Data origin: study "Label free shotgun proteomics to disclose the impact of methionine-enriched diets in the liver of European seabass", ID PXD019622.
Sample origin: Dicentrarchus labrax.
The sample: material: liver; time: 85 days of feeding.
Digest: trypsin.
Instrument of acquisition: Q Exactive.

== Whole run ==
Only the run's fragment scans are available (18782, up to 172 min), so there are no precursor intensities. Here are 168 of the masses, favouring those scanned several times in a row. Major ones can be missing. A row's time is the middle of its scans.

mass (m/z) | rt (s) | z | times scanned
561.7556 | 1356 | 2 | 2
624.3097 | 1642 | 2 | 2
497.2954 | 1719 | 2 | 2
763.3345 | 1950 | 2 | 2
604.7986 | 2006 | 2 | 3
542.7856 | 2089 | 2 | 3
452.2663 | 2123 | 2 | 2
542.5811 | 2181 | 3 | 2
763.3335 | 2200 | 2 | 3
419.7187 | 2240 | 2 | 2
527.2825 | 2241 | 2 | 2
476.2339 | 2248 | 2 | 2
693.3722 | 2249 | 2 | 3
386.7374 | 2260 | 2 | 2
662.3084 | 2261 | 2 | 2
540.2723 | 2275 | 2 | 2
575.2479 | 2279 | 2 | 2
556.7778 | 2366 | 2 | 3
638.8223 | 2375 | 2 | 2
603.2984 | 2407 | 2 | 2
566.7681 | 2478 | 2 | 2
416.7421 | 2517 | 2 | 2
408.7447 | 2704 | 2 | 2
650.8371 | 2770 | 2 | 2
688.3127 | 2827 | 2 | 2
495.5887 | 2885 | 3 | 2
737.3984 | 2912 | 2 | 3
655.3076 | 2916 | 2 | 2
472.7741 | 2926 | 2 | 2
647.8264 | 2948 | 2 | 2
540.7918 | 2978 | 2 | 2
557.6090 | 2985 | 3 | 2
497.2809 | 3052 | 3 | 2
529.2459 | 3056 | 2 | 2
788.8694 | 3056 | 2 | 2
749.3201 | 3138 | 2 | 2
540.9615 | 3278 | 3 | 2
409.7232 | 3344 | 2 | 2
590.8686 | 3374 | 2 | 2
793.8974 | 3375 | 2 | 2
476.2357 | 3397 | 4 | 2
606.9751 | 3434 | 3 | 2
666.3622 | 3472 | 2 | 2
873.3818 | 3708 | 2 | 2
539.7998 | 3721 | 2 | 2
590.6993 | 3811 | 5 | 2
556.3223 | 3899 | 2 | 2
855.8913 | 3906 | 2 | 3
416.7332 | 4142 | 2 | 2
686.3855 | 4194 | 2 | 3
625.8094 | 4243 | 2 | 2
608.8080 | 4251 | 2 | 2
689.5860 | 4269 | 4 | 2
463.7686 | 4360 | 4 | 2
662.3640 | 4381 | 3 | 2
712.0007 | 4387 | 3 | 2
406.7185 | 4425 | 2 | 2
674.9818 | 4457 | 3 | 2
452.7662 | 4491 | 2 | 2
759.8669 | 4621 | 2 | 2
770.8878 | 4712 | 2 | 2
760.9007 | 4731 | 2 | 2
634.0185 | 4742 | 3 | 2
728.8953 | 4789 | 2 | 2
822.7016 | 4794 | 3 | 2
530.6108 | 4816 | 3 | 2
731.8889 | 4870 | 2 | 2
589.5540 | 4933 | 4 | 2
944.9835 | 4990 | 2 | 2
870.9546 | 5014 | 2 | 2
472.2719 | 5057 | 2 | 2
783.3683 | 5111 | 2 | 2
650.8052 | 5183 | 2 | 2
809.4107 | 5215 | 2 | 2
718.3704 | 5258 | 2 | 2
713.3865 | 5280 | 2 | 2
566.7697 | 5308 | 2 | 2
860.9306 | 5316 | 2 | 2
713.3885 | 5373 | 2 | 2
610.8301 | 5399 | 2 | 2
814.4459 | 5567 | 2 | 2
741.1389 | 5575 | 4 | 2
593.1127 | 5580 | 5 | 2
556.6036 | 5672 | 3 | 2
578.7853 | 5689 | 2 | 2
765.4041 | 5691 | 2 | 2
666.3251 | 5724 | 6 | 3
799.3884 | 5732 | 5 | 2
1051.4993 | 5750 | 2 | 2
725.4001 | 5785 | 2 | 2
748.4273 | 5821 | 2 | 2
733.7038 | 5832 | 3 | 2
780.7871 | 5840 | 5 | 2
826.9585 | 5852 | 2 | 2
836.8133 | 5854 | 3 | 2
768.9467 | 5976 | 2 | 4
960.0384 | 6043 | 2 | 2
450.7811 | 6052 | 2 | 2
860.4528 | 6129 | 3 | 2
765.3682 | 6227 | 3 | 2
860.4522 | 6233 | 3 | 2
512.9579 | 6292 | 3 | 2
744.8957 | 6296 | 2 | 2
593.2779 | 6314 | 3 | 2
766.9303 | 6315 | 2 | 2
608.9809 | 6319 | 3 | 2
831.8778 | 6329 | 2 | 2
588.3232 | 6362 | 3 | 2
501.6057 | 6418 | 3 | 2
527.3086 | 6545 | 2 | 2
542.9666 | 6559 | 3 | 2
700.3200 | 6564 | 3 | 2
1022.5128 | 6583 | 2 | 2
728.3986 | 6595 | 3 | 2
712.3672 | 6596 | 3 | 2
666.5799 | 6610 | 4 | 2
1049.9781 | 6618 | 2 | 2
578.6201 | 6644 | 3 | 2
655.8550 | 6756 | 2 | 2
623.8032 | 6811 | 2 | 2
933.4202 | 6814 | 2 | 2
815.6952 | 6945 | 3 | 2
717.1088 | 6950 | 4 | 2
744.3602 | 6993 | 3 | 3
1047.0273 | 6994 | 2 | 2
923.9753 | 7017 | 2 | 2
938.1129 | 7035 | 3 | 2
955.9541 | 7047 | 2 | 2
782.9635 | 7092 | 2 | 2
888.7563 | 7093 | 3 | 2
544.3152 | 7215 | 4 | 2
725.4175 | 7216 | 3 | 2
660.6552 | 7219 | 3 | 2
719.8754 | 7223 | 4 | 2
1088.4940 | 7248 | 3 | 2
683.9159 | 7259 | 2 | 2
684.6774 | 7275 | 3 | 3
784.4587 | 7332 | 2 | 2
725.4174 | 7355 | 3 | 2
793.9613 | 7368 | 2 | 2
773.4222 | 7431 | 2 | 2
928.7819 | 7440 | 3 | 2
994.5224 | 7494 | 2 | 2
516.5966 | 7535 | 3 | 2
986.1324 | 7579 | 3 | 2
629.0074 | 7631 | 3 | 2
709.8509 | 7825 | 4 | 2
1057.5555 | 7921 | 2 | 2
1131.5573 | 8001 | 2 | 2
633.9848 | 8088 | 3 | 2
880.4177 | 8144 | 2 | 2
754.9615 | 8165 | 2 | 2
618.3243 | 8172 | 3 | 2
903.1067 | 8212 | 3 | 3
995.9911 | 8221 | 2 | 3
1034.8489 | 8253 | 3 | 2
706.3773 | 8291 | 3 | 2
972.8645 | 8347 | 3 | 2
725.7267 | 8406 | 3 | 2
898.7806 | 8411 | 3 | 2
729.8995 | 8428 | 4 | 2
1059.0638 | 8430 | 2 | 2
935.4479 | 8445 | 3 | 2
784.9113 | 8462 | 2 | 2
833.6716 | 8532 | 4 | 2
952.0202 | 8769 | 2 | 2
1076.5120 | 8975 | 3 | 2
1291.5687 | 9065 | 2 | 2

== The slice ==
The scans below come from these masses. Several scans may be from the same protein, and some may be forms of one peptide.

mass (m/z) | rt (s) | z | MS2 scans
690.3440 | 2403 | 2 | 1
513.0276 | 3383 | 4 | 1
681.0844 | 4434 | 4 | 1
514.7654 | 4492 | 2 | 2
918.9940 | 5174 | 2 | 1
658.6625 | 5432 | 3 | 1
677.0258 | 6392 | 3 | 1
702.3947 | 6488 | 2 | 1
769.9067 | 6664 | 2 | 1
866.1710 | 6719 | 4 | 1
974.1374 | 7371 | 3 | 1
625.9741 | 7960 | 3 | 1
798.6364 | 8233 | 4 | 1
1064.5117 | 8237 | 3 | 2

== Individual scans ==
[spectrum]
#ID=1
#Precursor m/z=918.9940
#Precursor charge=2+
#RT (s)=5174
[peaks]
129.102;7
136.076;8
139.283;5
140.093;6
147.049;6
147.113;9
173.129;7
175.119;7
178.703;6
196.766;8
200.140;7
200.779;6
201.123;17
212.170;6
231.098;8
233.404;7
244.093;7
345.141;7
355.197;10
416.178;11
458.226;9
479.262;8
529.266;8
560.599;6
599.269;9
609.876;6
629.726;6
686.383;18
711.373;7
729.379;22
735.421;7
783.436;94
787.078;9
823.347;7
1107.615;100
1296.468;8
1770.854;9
Candidate: no peptide assigned

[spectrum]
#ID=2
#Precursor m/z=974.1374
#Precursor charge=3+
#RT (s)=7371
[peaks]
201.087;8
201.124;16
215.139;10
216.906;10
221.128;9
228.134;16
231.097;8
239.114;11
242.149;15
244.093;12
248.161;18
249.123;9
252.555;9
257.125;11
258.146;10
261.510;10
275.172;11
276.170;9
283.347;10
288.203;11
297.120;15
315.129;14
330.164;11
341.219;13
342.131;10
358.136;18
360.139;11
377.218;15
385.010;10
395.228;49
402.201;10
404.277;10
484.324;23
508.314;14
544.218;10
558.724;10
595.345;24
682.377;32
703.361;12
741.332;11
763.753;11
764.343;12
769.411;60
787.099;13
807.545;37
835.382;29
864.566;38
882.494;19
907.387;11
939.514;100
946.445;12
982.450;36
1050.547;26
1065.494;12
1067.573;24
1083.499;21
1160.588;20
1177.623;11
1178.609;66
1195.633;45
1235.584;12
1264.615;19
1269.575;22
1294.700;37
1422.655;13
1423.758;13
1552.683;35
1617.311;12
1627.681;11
Candidate: FKTEEEAFTWNNEVQQGLSSSIFTK
Estimated probability: 0.99
Next best: -
From: Alpha-aminoadipic semialdehyde dehydrogenase (aldh7a1, A0A8P4GDB5)
Ion assignments: 201.087 [EA internal], 201.124 [LS internal], 221.128 [FT-CO internal], 228.134 [VQ internal], 231.097 [TE internal], 244.093 [NE internal], 248.161 [y2], 249.123 [FT internal], 257.125 [QQ internal], 258.146 [GLS internal], 276.170 [b2], 342.131 [TEE-H2O internal], 358.136 [NNE internal], 360.139 [TEE internal], 377.218 [b3], 395.228 [y3], 508.314 [y4], 544.218 [WNNE internal], 595.345 [y5], 682.377 [y6], 764.343 [b6], 769.411 [y7], 835.382 [b7], 882.494 [y8], 939.514 [y9], 982.450 [b8], 1050.547 [y10-NH3], 1065.494 [b9-H2O], 1067.573 [y10], 1083.499 [b9], 1177.623 [y11-H2O], 1178.609 [y11-NH3], 1195.633 [y11], 1269.575 [b10], 1294.700 [y12]

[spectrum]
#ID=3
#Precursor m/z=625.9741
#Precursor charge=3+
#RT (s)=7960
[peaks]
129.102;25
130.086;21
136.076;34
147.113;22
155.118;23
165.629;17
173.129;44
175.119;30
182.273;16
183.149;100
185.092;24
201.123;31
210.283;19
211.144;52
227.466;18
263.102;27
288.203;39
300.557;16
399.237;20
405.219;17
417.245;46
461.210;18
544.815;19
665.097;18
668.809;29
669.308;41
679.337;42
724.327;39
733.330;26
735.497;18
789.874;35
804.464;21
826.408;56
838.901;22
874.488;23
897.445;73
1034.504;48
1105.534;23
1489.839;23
Candidate: LSPLEAC[Carbamidomethyl]AHAFFDELR
Estimated probability: 0.99
Next best: -
From: [tau protein] kinase (A0A8C4DAT8)
Ion assignments: 173.129 [a2], 175.119 [y1], 183.149 [PL-CO internal], 185.092 [SP internal], 201.123 [b2], 211.144 [PL internal], 263.102 [FD internal], 288.203 [y2], 399.237 [y3-H2O], 417.245 [y3], 668.809 [y11++], 669.308 [y11++ 13C], 679.337 [y5], 724.327 [y12-H2O++], 733.330 [y12++], 789.874 [y13++], 826.408 [y6], 897.445 [y7], 1034.504 [y8], 1105.534 [y9]

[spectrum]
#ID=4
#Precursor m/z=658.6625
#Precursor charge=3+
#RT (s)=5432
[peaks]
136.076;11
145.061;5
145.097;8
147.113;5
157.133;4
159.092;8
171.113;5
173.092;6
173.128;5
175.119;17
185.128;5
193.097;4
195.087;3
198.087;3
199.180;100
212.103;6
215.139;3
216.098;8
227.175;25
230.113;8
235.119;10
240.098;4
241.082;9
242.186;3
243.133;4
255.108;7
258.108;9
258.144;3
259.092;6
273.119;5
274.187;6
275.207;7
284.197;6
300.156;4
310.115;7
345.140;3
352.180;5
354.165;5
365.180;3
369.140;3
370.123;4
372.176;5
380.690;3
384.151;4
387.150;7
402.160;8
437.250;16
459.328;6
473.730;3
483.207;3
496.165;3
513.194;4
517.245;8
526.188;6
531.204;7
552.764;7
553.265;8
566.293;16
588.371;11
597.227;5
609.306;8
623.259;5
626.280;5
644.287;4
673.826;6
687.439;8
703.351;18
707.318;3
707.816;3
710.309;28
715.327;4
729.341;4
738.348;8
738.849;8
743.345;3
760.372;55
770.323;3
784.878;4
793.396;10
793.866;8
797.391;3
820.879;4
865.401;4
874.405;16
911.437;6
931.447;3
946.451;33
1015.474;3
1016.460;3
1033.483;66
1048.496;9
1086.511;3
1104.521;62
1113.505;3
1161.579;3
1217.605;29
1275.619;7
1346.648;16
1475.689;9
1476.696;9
Candidate: LLGSQEELASWGHEYVR
Estimated probability: 0.99
Next best: -
From: 26S proteasome non-ATPase regulatory subunit 2 (A0A8C4GVS0)
Ion assignments: 136.076 [immonium Y], 145.061 [GS internal], 159.092 [immonium W], 171.113 [LG internal], 175.119 [y1], 195.087 [GH internal], 198.087 [SQ-H2O internal], 199.180 [a2], 215.139 [EL-CO internal], 216.098 [SQ internal], 227.175 [b2], 230.113 [QE-CO internal], 240.098 [QE-H2O internal], 241.082 [EE-H2O internal], 243.133 [EL internal], 255.108 [GSQ-H2O internal], 258.108 [QE internal], 258.144 [LGS internal], 259.092 [EE internal], 273.119 [GSQ internal], 274.187 [y2], 284.197 [b3], 345.140 [SQE internal], 352.180 [y5++], 369.140 [QEE-H2O internal], 372.176 [y6-NH3++], 380.690 [y6++], 387.150 [QEE internal], 402.160 [GSQE internal], 437.250 [y3], 473.730 [y7++], 517.245 [y8++], 552.764 [y9++], 553.265 [y9++ 13C], 566.293 [y4], 609.306 [y10++], 673.826 [y11++], 703.351 [y5], 729.341 [y12-H2O++], 738.348 [y12++], 738.849 [y12++ 13C], 743.345 [y6-NH3], 760.372 [y6], 793.866 [y13-NH3++], 865.401 [y15-H2O++], 874.405 [y15++], 946.451 [y7], 1015.474 [y8-H2O], 1016.460 [y8-NH3], 1033.483 [y8], 1086.511 [y9-H2O], 1104.521 [y9], 1217.605 [y10], 1346.648 [y11], 1475.689 [y12], 1476.696 [y12 13C]
Probable co-eluting peptide: LASEHGDPHLC[Carbamidomethyl]DFLETHYLNEQVEAIKK [z=5] - 147.113 [y1], 185.128 [b2], 275.207 [y2], 459.328 [y4], 588.371 [y5], 687.439 [y6], 710.309 [b7]

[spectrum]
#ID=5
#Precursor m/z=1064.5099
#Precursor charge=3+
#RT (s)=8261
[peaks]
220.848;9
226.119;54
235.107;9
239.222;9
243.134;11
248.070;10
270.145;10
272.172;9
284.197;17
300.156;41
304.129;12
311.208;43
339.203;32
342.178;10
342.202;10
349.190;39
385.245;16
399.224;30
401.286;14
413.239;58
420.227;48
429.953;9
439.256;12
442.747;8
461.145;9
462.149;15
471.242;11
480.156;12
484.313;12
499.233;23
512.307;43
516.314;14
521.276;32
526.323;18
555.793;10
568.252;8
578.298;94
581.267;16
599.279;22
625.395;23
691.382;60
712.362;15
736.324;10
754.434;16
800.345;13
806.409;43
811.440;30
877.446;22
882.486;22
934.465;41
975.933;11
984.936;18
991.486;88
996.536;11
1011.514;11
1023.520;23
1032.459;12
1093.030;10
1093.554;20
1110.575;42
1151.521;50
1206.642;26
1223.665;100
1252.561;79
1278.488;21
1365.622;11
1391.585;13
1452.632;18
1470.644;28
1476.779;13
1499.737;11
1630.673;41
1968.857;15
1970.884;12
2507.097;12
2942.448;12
Candidate: IVAEVLEQNNLPGAIC[Carbamidomethyl]SMTC[Carbamidomethyl]GGADIGTAMAK
Estimated probability: 0.99
Next best: -
From: Alpha-aminoadipic semialdehyde dehydrogenase (aldh7a1, A0A8P4GDB5)
Ion assignments: 226.119 [PGA internal], 243.134 [LE internal], 248.070 [C[Carbamidomethyl]S internal], 284.197 [b3], 300.156 [VAE internal], 339.203 [LPGA internal], 342.178 [NNL internal], 342.202 [EVL internal], 349.190 [y3], 385.245 [a4], 399.224 [VAEV internal], 413.239 [b4], 420.227 [y4], 471.242 [EVLE internal], 480.156 [C[Carbamidomethyl]SMT internal], 484.313 [a5], 499.233 [PGAIC[Carbamidomethyl] internal], 512.307 [b5], 521.276 [y5], 578.298 [y6], 625.395 [b6], 691.382 [y7], 754.434 [b7], 806.409 [y8], 877.446 [y9], 882.486 [b8], 934.465 [y10], 975.933 [y20-H2O++], 984.936 [y20++], 991.486 [y11], 996.536 [b9], 1093.554 [b10-NH3], 1110.575 [b10], 1151.521 [y12], 1206.642 [b11-NH3], 1223.665 [b11], 1252.561 [y13], 1452.632 [y15-H2O], 1470.644 [y15], 1630.673 [y16], 1968.857 [y20]

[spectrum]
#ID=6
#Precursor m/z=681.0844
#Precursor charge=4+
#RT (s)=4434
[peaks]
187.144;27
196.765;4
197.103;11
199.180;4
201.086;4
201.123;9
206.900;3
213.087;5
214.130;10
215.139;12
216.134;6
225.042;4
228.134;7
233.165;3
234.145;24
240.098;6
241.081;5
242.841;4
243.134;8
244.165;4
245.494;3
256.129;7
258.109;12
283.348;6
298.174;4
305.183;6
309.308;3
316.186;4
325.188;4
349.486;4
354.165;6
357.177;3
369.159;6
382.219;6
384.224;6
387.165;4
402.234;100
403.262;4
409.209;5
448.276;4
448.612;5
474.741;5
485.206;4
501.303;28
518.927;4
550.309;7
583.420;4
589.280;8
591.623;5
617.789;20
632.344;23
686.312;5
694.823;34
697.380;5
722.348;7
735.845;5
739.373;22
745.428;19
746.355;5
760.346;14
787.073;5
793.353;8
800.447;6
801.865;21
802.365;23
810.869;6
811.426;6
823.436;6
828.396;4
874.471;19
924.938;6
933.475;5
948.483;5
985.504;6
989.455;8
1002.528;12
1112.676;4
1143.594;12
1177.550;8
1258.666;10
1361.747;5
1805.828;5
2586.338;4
Candidate: GRPAPAFNHNDGPGMTVQEIMVPASK
Estimated probability: 0.99
Next best: -
From: Far upstream element (FUSE) binding protein 1 (A0A8C4IWY9)
Ion assignments: 197.103 [b2-NH3], 201.123 [TV internal], 214.130 [b2], 215.139 [EI-CO internal], 216.134 [y2-H2O], 228.134 [VQ internal], 234.145 [y2], 240.098 [QE-H2O internal], 243.134 [EI internal], 256.129 [PAS internal], 258.109 [QE internal], 305.183 [y3], 357.177 [VQE internal], 382.219 [b4], 384.224 [y4-H2O], 402.234 [y4], 474.741 [b9++], 501.303 [y5], 550.309 [b6], 589.280 [b11++], 617.789 [b12++], 632.344 [y6], 686.312 [b14-NH3++], 694.823 [b14++], 697.380 [b7], 745.428 [y7], 760.346 [b15++], 801.865 [b16-H2O++], 802.365 [b16-H2O++ 13C], 810.869 [b16++], 811.426 [b8], 874.471 [y8], 948.483 [b9], 985.504 [y9-NH3], 1002.528 [y9], 1177.550 [b11]

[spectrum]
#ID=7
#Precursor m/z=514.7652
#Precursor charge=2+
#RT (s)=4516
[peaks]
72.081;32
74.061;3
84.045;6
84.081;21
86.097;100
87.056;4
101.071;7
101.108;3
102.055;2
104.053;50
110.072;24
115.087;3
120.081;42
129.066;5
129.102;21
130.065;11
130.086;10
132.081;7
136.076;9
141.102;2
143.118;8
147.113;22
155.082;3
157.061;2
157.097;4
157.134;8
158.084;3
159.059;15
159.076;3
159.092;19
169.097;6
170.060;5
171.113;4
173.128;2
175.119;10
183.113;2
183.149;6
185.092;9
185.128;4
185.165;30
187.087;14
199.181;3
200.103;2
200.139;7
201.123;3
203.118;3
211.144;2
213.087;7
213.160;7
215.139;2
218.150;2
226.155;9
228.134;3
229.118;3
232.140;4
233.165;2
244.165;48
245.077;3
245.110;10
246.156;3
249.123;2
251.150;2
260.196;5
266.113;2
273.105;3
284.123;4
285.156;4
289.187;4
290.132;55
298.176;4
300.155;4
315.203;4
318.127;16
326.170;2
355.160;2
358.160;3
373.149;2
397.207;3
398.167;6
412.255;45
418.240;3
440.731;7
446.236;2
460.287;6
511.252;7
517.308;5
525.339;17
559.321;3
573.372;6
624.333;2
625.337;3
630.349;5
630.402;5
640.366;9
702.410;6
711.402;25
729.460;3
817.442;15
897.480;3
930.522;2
Candidate: MWADIPAPK
Estimated probability: 0.99
Next best: -
From: Alpha-aminoadipic semialdehyde dehydrogenase (aldh7a1, A0A8P4GDB5)
Ion assignments: 84.081 [immonium K-NH3], 86.097 [immonium L/I], 101.108 [immonium K], 104.053 [immonium M], 129.102 [y1-H2O], 130.086 [y1-NH3], 141.102 [PA-CO internal], 147.113 [y1], 159.092 [immonium W], 169.097 [PA internal], 183.149 [IP-CO internal], 201.123 [DI-CO internal], 211.144 [IP internal], 226.155 [y2-H2O], 229.118 [DI internal], 244.165 [y2], 290.132 [a2], 298.176 [y3-NH3], 300.155 [ADI internal], 315.203 [y3], 318.127 [b2], 326.170 [DIP internal], 373.149 [WAD internal], 397.207 [ADIP internal], 412.255 [y4], 440.731 [y8-NH3++], 525.339 [y5], 640.366 [y6], 711.402 [y7], 897.480 [y8]

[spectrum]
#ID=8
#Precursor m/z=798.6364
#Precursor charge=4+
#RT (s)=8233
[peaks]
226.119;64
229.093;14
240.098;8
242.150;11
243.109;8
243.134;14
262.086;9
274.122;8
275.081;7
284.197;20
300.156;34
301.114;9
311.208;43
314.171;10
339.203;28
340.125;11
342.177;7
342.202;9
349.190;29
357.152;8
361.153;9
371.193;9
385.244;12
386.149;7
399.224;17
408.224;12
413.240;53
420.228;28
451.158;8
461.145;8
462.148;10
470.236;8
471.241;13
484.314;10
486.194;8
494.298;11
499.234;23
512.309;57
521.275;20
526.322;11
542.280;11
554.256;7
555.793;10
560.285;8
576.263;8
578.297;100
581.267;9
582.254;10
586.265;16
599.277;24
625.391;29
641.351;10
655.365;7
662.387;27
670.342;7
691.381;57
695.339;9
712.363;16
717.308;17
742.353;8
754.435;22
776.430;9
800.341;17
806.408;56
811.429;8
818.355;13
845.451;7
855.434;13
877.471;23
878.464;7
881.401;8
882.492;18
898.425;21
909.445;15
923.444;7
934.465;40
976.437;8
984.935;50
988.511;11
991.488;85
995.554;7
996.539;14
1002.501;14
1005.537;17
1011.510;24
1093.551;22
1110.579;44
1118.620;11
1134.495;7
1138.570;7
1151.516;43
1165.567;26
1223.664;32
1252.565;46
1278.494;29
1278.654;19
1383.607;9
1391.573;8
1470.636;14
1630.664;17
Same neutral mass as scan 5, at another charge and at about the same time. Recurring here: scan 5's y8, y10, y11, y12, y13, y15, y16 and y20++.
Candidate: IVAEVLEQNNLPGAIC[Carbamidomethyl]SMTC[Carbamidomethyl]GGADIGTAMAK
Estimated probability: 0.99
Next best: -
From: Alpha-aminoadipic semialdehyde dehydrogenase (aldh7a1, A0A8P4GDB5)
Ion assignments: 226.119 [PGA internal], 229.093 [NN internal], 242.150 [GAI internal], 243.109 [QN internal], 243.134 [LE internal], 262.086 [TC[Carbamidomethyl] internal], 274.122 [IC[Carbamidomethyl] internal], 275.081 [C[Carbamidomethyl]GG internal], 284.197 [b3], 300.156 [VAE internal], 301.114 [GGAD internal], 339.203 [LPGA internal], 342.177 [NNL internal], 342.202 [EVL internal], 349.190 [y3], 357.152 [QNN internal], 361.153 [IC[Carbamidomethyl]S internal], 371.193 [LEQ internal], 385.244 [a4], 399.224 [VAEV internal], 413.240 [b4], 420.228 [y4], 470.236 [QNNL internal], 484.314 [a5], 486.194 [EQNN internal], 494.298 [b5-H2O], 499.234 [PGAIC[Carbamidomethyl] internal], 512.309 [b5], 521.275 [y5], 560.285 [y6-H2O], 576.263 [y12++], 578.297 [y6], 586.265 [PGAIC[Carbamidomethyl]S internal], 625.391 [b6], 691.381 [y7], 754.435 [b7], 806.408 [y8], 882.492 [b8], 934.465 [y10], 984.935 [y20++], 991.488 [y11], 996.539 [b9], 1093.551 [b10-NH3], 1110.579 [b10], 1134.495 [y12-NH3], 1151.516 [y12], 1223.664 [b11], 1252.565 [y13], 1383.607 [y14], 1470.636 [y15], 1630.664 [y16]

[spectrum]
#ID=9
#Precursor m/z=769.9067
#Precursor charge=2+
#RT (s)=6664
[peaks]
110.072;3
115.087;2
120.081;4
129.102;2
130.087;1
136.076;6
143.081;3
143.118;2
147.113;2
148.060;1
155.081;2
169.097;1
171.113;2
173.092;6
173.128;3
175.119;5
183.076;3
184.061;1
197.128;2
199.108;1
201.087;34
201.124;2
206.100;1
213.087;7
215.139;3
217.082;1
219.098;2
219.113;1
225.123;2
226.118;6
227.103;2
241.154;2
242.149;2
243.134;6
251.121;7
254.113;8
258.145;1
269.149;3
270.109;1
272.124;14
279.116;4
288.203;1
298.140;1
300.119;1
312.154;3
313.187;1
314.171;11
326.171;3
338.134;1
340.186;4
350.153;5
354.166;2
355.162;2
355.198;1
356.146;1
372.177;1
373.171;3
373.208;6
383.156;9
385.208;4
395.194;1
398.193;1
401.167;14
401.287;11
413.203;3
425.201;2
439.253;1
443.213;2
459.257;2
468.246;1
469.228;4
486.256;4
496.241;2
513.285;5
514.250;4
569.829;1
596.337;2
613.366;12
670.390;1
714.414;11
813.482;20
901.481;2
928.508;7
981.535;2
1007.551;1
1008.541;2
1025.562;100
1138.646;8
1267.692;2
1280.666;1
Candidate: EAAELPDVTPDLLR
Estimated probability: 0.99
Next best: -
From: Aspartyl/asparaginyl beta-hydroxylase (unm_hu7910, A0A8P4GI56)
Ion assignments: 115.087 [AA-CO internal], 143.081 [AA internal], 171.113 [TP-CO internal], 173.092 [a2], 173.128 [VT-CO internal], 175.119 [y1], 183.076 [b2-H2O], 199.108 [TP internal], 201.087 [b2], 201.124 [VT internal], 213.087 [PD internal], 215.139 [EL-CO internal], 225.123 [EL-H2O internal], 243.134 [EL internal], 254.113 [b3-H2O], 272.124 [b3], 288.203 [y2], 312.154 [PDV internal], 314.171 [AEL internal], 326.171 [LPD internal], 340.186 [ELP internal], 373.171 [a4], 383.156 [b4-H2O], 385.208 [AAEL internal], 401.167 [b4], 401.287 [y3], 413.203 [PDVT internal], 439.253 [PDLL internal], 486.256 [a5], 496.241 [b5-H2O], 513.285 [y9++], 514.250 [b5], 569.829 [y10++], 596.337 [y5-NH3], 613.366 [y5], 714.414 [y6], 813.482 [y7], 928.508 [y8], 1007.551 [y9-H2O], 1008.541 [y9-NH3], 1025.562 [y9], 1138.646 [y10], 1267.692 [y11]

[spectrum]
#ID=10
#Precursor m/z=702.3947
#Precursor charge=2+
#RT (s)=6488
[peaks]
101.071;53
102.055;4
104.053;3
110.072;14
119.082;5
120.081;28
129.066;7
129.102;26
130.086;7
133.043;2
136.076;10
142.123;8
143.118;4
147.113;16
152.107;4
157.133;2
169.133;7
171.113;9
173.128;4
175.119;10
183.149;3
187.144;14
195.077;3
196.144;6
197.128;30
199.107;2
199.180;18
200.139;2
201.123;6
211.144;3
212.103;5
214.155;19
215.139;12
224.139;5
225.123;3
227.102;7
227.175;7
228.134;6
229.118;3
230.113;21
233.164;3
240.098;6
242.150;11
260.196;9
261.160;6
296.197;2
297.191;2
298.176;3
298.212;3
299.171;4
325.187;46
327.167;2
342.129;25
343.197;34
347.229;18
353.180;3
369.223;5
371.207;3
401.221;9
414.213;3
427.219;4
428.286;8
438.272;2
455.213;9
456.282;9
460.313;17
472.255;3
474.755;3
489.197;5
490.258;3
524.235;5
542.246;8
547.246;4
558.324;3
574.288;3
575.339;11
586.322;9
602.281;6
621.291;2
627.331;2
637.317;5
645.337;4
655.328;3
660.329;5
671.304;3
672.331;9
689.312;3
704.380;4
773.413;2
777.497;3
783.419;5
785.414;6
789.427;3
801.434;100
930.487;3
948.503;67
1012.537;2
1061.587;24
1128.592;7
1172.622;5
Candidate: LTQIFPEDISLK
Estimated probability: 0.99
Next best: -
From: Aspartyl/asparaginyl beta-hydroxylase (unm_hu7910, A0A8P4GI56)
Ion assignments: 101.071 [immonium Q], 102.055 [immonium E], 120.081 [immonium F], 129.102 [y1-H2O], 130.086 [y1-NH3], 147.113 [y1], 173.128 [IS-CO internal], 187.144 [a2], 197.128 [b2-H2O], 199.107 [PE-CO internal], 201.123 [IS internal], 212.103 [TQ-H2O internal], 214.155 [QI-CO internal], 215.139 [b2], 227.102 [PE internal], 229.118 [DI internal], 230.113 [TQ internal], 233.164 [IF-CO internal], 242.150 [QI internal], 260.196 [y2], 261.160 [IF internal], 325.187 [b3-H2O], 342.129 [PED internal], 343.197 [b3], 347.229 [y3], 401.221 [y7++], 428.286 [a4], 438.272 [b4-H2O], 455.213 [PEDI internal], 456.282 [b4], 460.313 [y4], 474.755 [y8++], 489.197 [FPED internal], 542.246 [PEDIS internal], 575.339 [y5], 586.322 [b5-NH3], 655.328 [PEDISL internal], 704.380 [y6], 783.419 [y7-H2O], 801.434 [y7], 930.487 [y8-H2O], 948.503 [y8], 1061.587 [y9], 1172.622 [y10-NH3]

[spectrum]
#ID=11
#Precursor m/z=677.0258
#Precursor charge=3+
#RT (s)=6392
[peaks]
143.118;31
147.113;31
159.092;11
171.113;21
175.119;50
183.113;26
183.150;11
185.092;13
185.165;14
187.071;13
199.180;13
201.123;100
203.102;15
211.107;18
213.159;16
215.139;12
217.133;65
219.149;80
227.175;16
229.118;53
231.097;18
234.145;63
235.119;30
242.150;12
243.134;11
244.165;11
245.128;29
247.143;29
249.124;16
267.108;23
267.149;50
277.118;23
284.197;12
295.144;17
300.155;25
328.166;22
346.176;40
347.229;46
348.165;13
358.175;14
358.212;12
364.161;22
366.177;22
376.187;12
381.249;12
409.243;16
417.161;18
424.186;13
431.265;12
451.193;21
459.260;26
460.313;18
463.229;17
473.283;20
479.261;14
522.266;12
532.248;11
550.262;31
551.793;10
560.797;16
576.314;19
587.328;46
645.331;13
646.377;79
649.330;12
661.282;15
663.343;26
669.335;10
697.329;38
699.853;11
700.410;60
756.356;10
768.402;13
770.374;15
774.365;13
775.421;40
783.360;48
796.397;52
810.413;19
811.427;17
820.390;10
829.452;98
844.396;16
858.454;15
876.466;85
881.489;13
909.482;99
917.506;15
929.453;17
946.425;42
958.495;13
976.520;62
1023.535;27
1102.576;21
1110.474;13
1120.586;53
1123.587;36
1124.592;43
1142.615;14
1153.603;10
Candidate: FVSPHEVLPFTEGEILSK
Estimated probability: 0.99
Next best: -
From: Translation initiation factor eIF2B subunit beta (eif2b2, A0A8P4GEX8)
Ion assignments: 147.113 [y1], 219.149 [a2], 234.145 [y2], 247.143 [b2], 300.155 [GEI internal], 328.166 [PFT-H2O internal], 346.176 [PFT internal], 347.229 [y3], 348.165 [HEV-H2O internal], 358.212 [LPF internal], 364.161 [PHE internal], 366.177 [HEV internal], 417.161 [TEGE internal], 451.193 [SPHE internal], 459.260 [LPFT internal], 460.313 [y4], 463.229 [PHEV internal], 479.261 [HEVL internal], 551.793 [y10-H2O++], 560.797 [y10++], 576.314 [PHEVL internal], 646.377 [y6], 661.282 [PFTEGE internal], 669.335 [a6], 697.329 [b6], 768.402 [a7], 775.421 [y7], 796.397 [b7], 858.454 [y8-H2O], 876.466 [y8], 881.489 [a8], 909.482 [b8], 1023.535 [y9], 1102.576 [y10-H2O], 1120.586 [y10], 1153.603 [b10]

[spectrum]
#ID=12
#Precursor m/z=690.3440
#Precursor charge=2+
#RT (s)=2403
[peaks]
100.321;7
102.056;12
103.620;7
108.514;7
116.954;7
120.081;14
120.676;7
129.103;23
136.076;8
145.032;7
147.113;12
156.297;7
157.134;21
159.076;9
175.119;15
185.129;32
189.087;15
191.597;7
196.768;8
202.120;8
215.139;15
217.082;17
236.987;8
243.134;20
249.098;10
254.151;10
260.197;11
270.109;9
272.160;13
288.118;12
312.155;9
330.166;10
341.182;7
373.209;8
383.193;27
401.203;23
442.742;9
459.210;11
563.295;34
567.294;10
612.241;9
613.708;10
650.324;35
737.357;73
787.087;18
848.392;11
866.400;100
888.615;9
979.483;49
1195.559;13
Candidate: LASEIESSPQYR
Estimated probability: 0.99
Next best: -
From: Ataxin-2-like protein (ATXN2L, E6ZH52)
Ion assignments: 102.056 [immonium E], 136.076 [immonium Y], 157.134 [a2], 159.076 [AS internal], 175.119 [y1], 185.129 [b2], 189.087 [SE-CO internal], 215.139 [EI-CO internal], 217.082 [SE internal], 243.134 [EI internal], 254.151 [b3-H2O], 270.109 [ASE-H2O internal], 272.160 [b3], 288.118 [ASE internal], 312.155 [SEI-H2O internal], 330.166 [SEI internal], 373.209 [a4], 383.193 [b4-H2O], 401.203 [b4], 459.210 [SEIE internal], 563.295 [y4], 650.324 [y5], 737.357 [y6], 848.392 [y7-H2O], 866.400 [y7], 979.483 [y8], 1195.559 [y10]

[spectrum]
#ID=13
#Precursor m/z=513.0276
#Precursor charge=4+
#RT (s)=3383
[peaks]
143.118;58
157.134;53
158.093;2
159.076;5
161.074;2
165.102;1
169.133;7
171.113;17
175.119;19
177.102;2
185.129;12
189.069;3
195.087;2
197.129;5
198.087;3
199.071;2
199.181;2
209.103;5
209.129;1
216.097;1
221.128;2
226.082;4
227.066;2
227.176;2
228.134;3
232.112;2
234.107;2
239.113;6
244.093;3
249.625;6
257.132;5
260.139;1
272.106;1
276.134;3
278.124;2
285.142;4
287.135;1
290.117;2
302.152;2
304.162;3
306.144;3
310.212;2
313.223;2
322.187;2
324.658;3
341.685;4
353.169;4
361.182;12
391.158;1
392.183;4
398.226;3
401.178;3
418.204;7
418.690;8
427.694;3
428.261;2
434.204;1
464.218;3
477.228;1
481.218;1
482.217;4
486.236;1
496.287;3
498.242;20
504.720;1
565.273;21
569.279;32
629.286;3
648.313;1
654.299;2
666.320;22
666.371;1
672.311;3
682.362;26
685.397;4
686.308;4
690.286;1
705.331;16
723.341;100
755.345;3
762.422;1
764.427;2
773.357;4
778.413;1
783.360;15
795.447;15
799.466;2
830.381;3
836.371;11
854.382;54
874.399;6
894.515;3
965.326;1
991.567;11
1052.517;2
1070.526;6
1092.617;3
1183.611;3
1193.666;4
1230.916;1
Candidate: AITGFQTHTTPVLLAHGER
Estimated probability: 0.99
Next best: -
From: 26S proteasome non-ATPase regulatory subunit 2 (A0A8C4GVS0)
Ion assignments: 157.134 [a2], 158.093 [y1-NH3], 175.119 [y1], 185.129 [b2], 249.625 [y4++], 276.134 [y5-H2O++], 285.142 [y5++], 287.135 [y2-NH3], 304.162 [y2], 306.144 [TGF internal], 310.212 [PVL internal], 322.187 [LAH internal], 341.685 [y6++], 361.182 [y3], 398.226 [y7++], 434.204 [TGFQ internal], 481.218 [y4-NH3], 496.287 [y9++], 498.242 [y4], 569.279 [y5], 682.362 [y6], 778.413 [y7-NH3], 795.447 [y7], 894.515 [y8], 991.567 [y9], 1092.617 [y10], 1193.666 [y11]
Probable co-eluting peptide: GLMGTFNER [z=2] - 171.113 [b2], 302.152 [b3], 418.204 [y3], 565.273 [y4], 666.320 [y5], 723.341 [y6], 854.382 [y7]

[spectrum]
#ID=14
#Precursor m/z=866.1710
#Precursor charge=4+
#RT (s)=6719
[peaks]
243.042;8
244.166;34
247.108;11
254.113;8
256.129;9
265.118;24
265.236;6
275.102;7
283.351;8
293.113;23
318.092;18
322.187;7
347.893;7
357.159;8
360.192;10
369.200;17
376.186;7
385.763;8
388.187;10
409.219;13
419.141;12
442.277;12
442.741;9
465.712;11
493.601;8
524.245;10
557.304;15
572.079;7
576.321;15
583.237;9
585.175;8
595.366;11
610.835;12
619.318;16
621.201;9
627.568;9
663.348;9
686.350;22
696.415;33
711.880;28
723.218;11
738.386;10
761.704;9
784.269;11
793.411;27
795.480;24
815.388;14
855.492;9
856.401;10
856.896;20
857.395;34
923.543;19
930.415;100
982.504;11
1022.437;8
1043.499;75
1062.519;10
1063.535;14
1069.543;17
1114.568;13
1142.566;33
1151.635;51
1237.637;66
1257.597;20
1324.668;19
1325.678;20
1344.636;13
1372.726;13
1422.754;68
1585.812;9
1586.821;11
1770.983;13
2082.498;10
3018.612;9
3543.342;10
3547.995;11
Candidate: RATLDEEDLVDSTSDDIYPSSPMQVTLLHGR at M+1
Estimated probability: 0.99
Next best: -
From: Endothelin-converting enzyme 1 (ECE1, E6ZEV2)
Ion assignments: 318.092 [SDD internal], 357.159 [PMQ internal], 369.200 [y3], 419.141 [TSDD internal], 442.277 [b4], 465.712 [b8++], 557.304 [b5], 576.321 [y10++], 595.366 [y5], 610.835 [y11-H2O++], 663.348 [y12++], 686.350 [b6], 696.415 [y6], 711.880 [y13++], 793.411 [y14++], 795.480 [y7], 815.388 [b7], 923.543 [y8], 930.415 [b8], 1043.499 [b9], 1114.568 [a10], 1142.566 [b10], 1151.635 [y10], 1257.597 [b11], 1344.636 [b12], 1422.754 [y13], 1585.812 [y14], 1586.821 [y14 13C]

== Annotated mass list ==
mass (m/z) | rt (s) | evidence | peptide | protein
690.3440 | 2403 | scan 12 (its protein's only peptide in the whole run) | LASEIESSPQYR | ATXN2L (rests on one peptide)
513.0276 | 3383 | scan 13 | AITGFQTHTTPVLLAHGER | 26S proteasome non-ATPase regulatory subunit 2 (A0A8C4GVS0)
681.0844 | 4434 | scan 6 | GRPAPAFNHNDGPGMTVQEIMVPASK | Far upstream element (FUSE) binding protein 1 (A0A8C4IWY9)
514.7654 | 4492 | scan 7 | MWADIPAPK | aldh7a1
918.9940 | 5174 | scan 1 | unknown | -
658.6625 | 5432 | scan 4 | LLGSQEELASWGHEYVR | 26S proteasome non-ATPase regulatory subunit 2 (A0A8C4GVS0)
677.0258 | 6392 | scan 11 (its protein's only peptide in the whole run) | FVSPHEVLPFTEGEILSK | eif2b2 (rests on one peptide)
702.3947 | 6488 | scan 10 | LTQIFPEDISLK | Aspartyl/asparaginyl beta-hydroxylase (A0A8P4GI56)
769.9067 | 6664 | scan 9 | EAAELPDVTPDLLR | Aspartyl/asparaginyl beta-hydroxylase (A0A8P4GI56)
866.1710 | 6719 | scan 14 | RATLDEEDLVDSTSDDIYPSSPMQVTLLHGR at M+1 | ECE1
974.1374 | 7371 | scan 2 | FKTEEEAFTWNNEVQQGLSSSIFTK | aldh7a1
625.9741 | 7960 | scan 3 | LSPLEAC[Carbamidomethyl]AHAFFDELR | [tau protein] kinase (A0A8C4DAT8)
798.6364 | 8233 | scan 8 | IVAEVLEQNNLPGAIC[Carbamidomethyl]SMTC[Carbamidomethyl]GGADIGTAMAK | aldh7a1
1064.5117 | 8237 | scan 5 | IVAEVLEQNNLPGAIC[Carbamidomethyl]SMTC[Carbamidomethyl]GGADIGTAMAK | aldh7a1

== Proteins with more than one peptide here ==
- Scans 2, 5, 7 and 8: 3 peptides of Alpha-aminoadipic semialdehyde dehydrogenase (aldh7a1, A0A8P4GDB5). These scans cover residues 104-112, 236-266 and 441-465 of its 542 residues.
- Scans 4 and 13: 2 peptides of 26S proteasome non-ATPase regulatory subunit 2 (A0A8C4GVS0). These scans cover residues 127-143 and 846-864 of its 893 residues.
- Scans 9 and 10: 2 peptides of Aspartyl/asparaginyl beta-hydroxylase (unm_hu7910, A0A8P4GI56). These scans cover residues 393-406 and 432-443 of its 744 residues.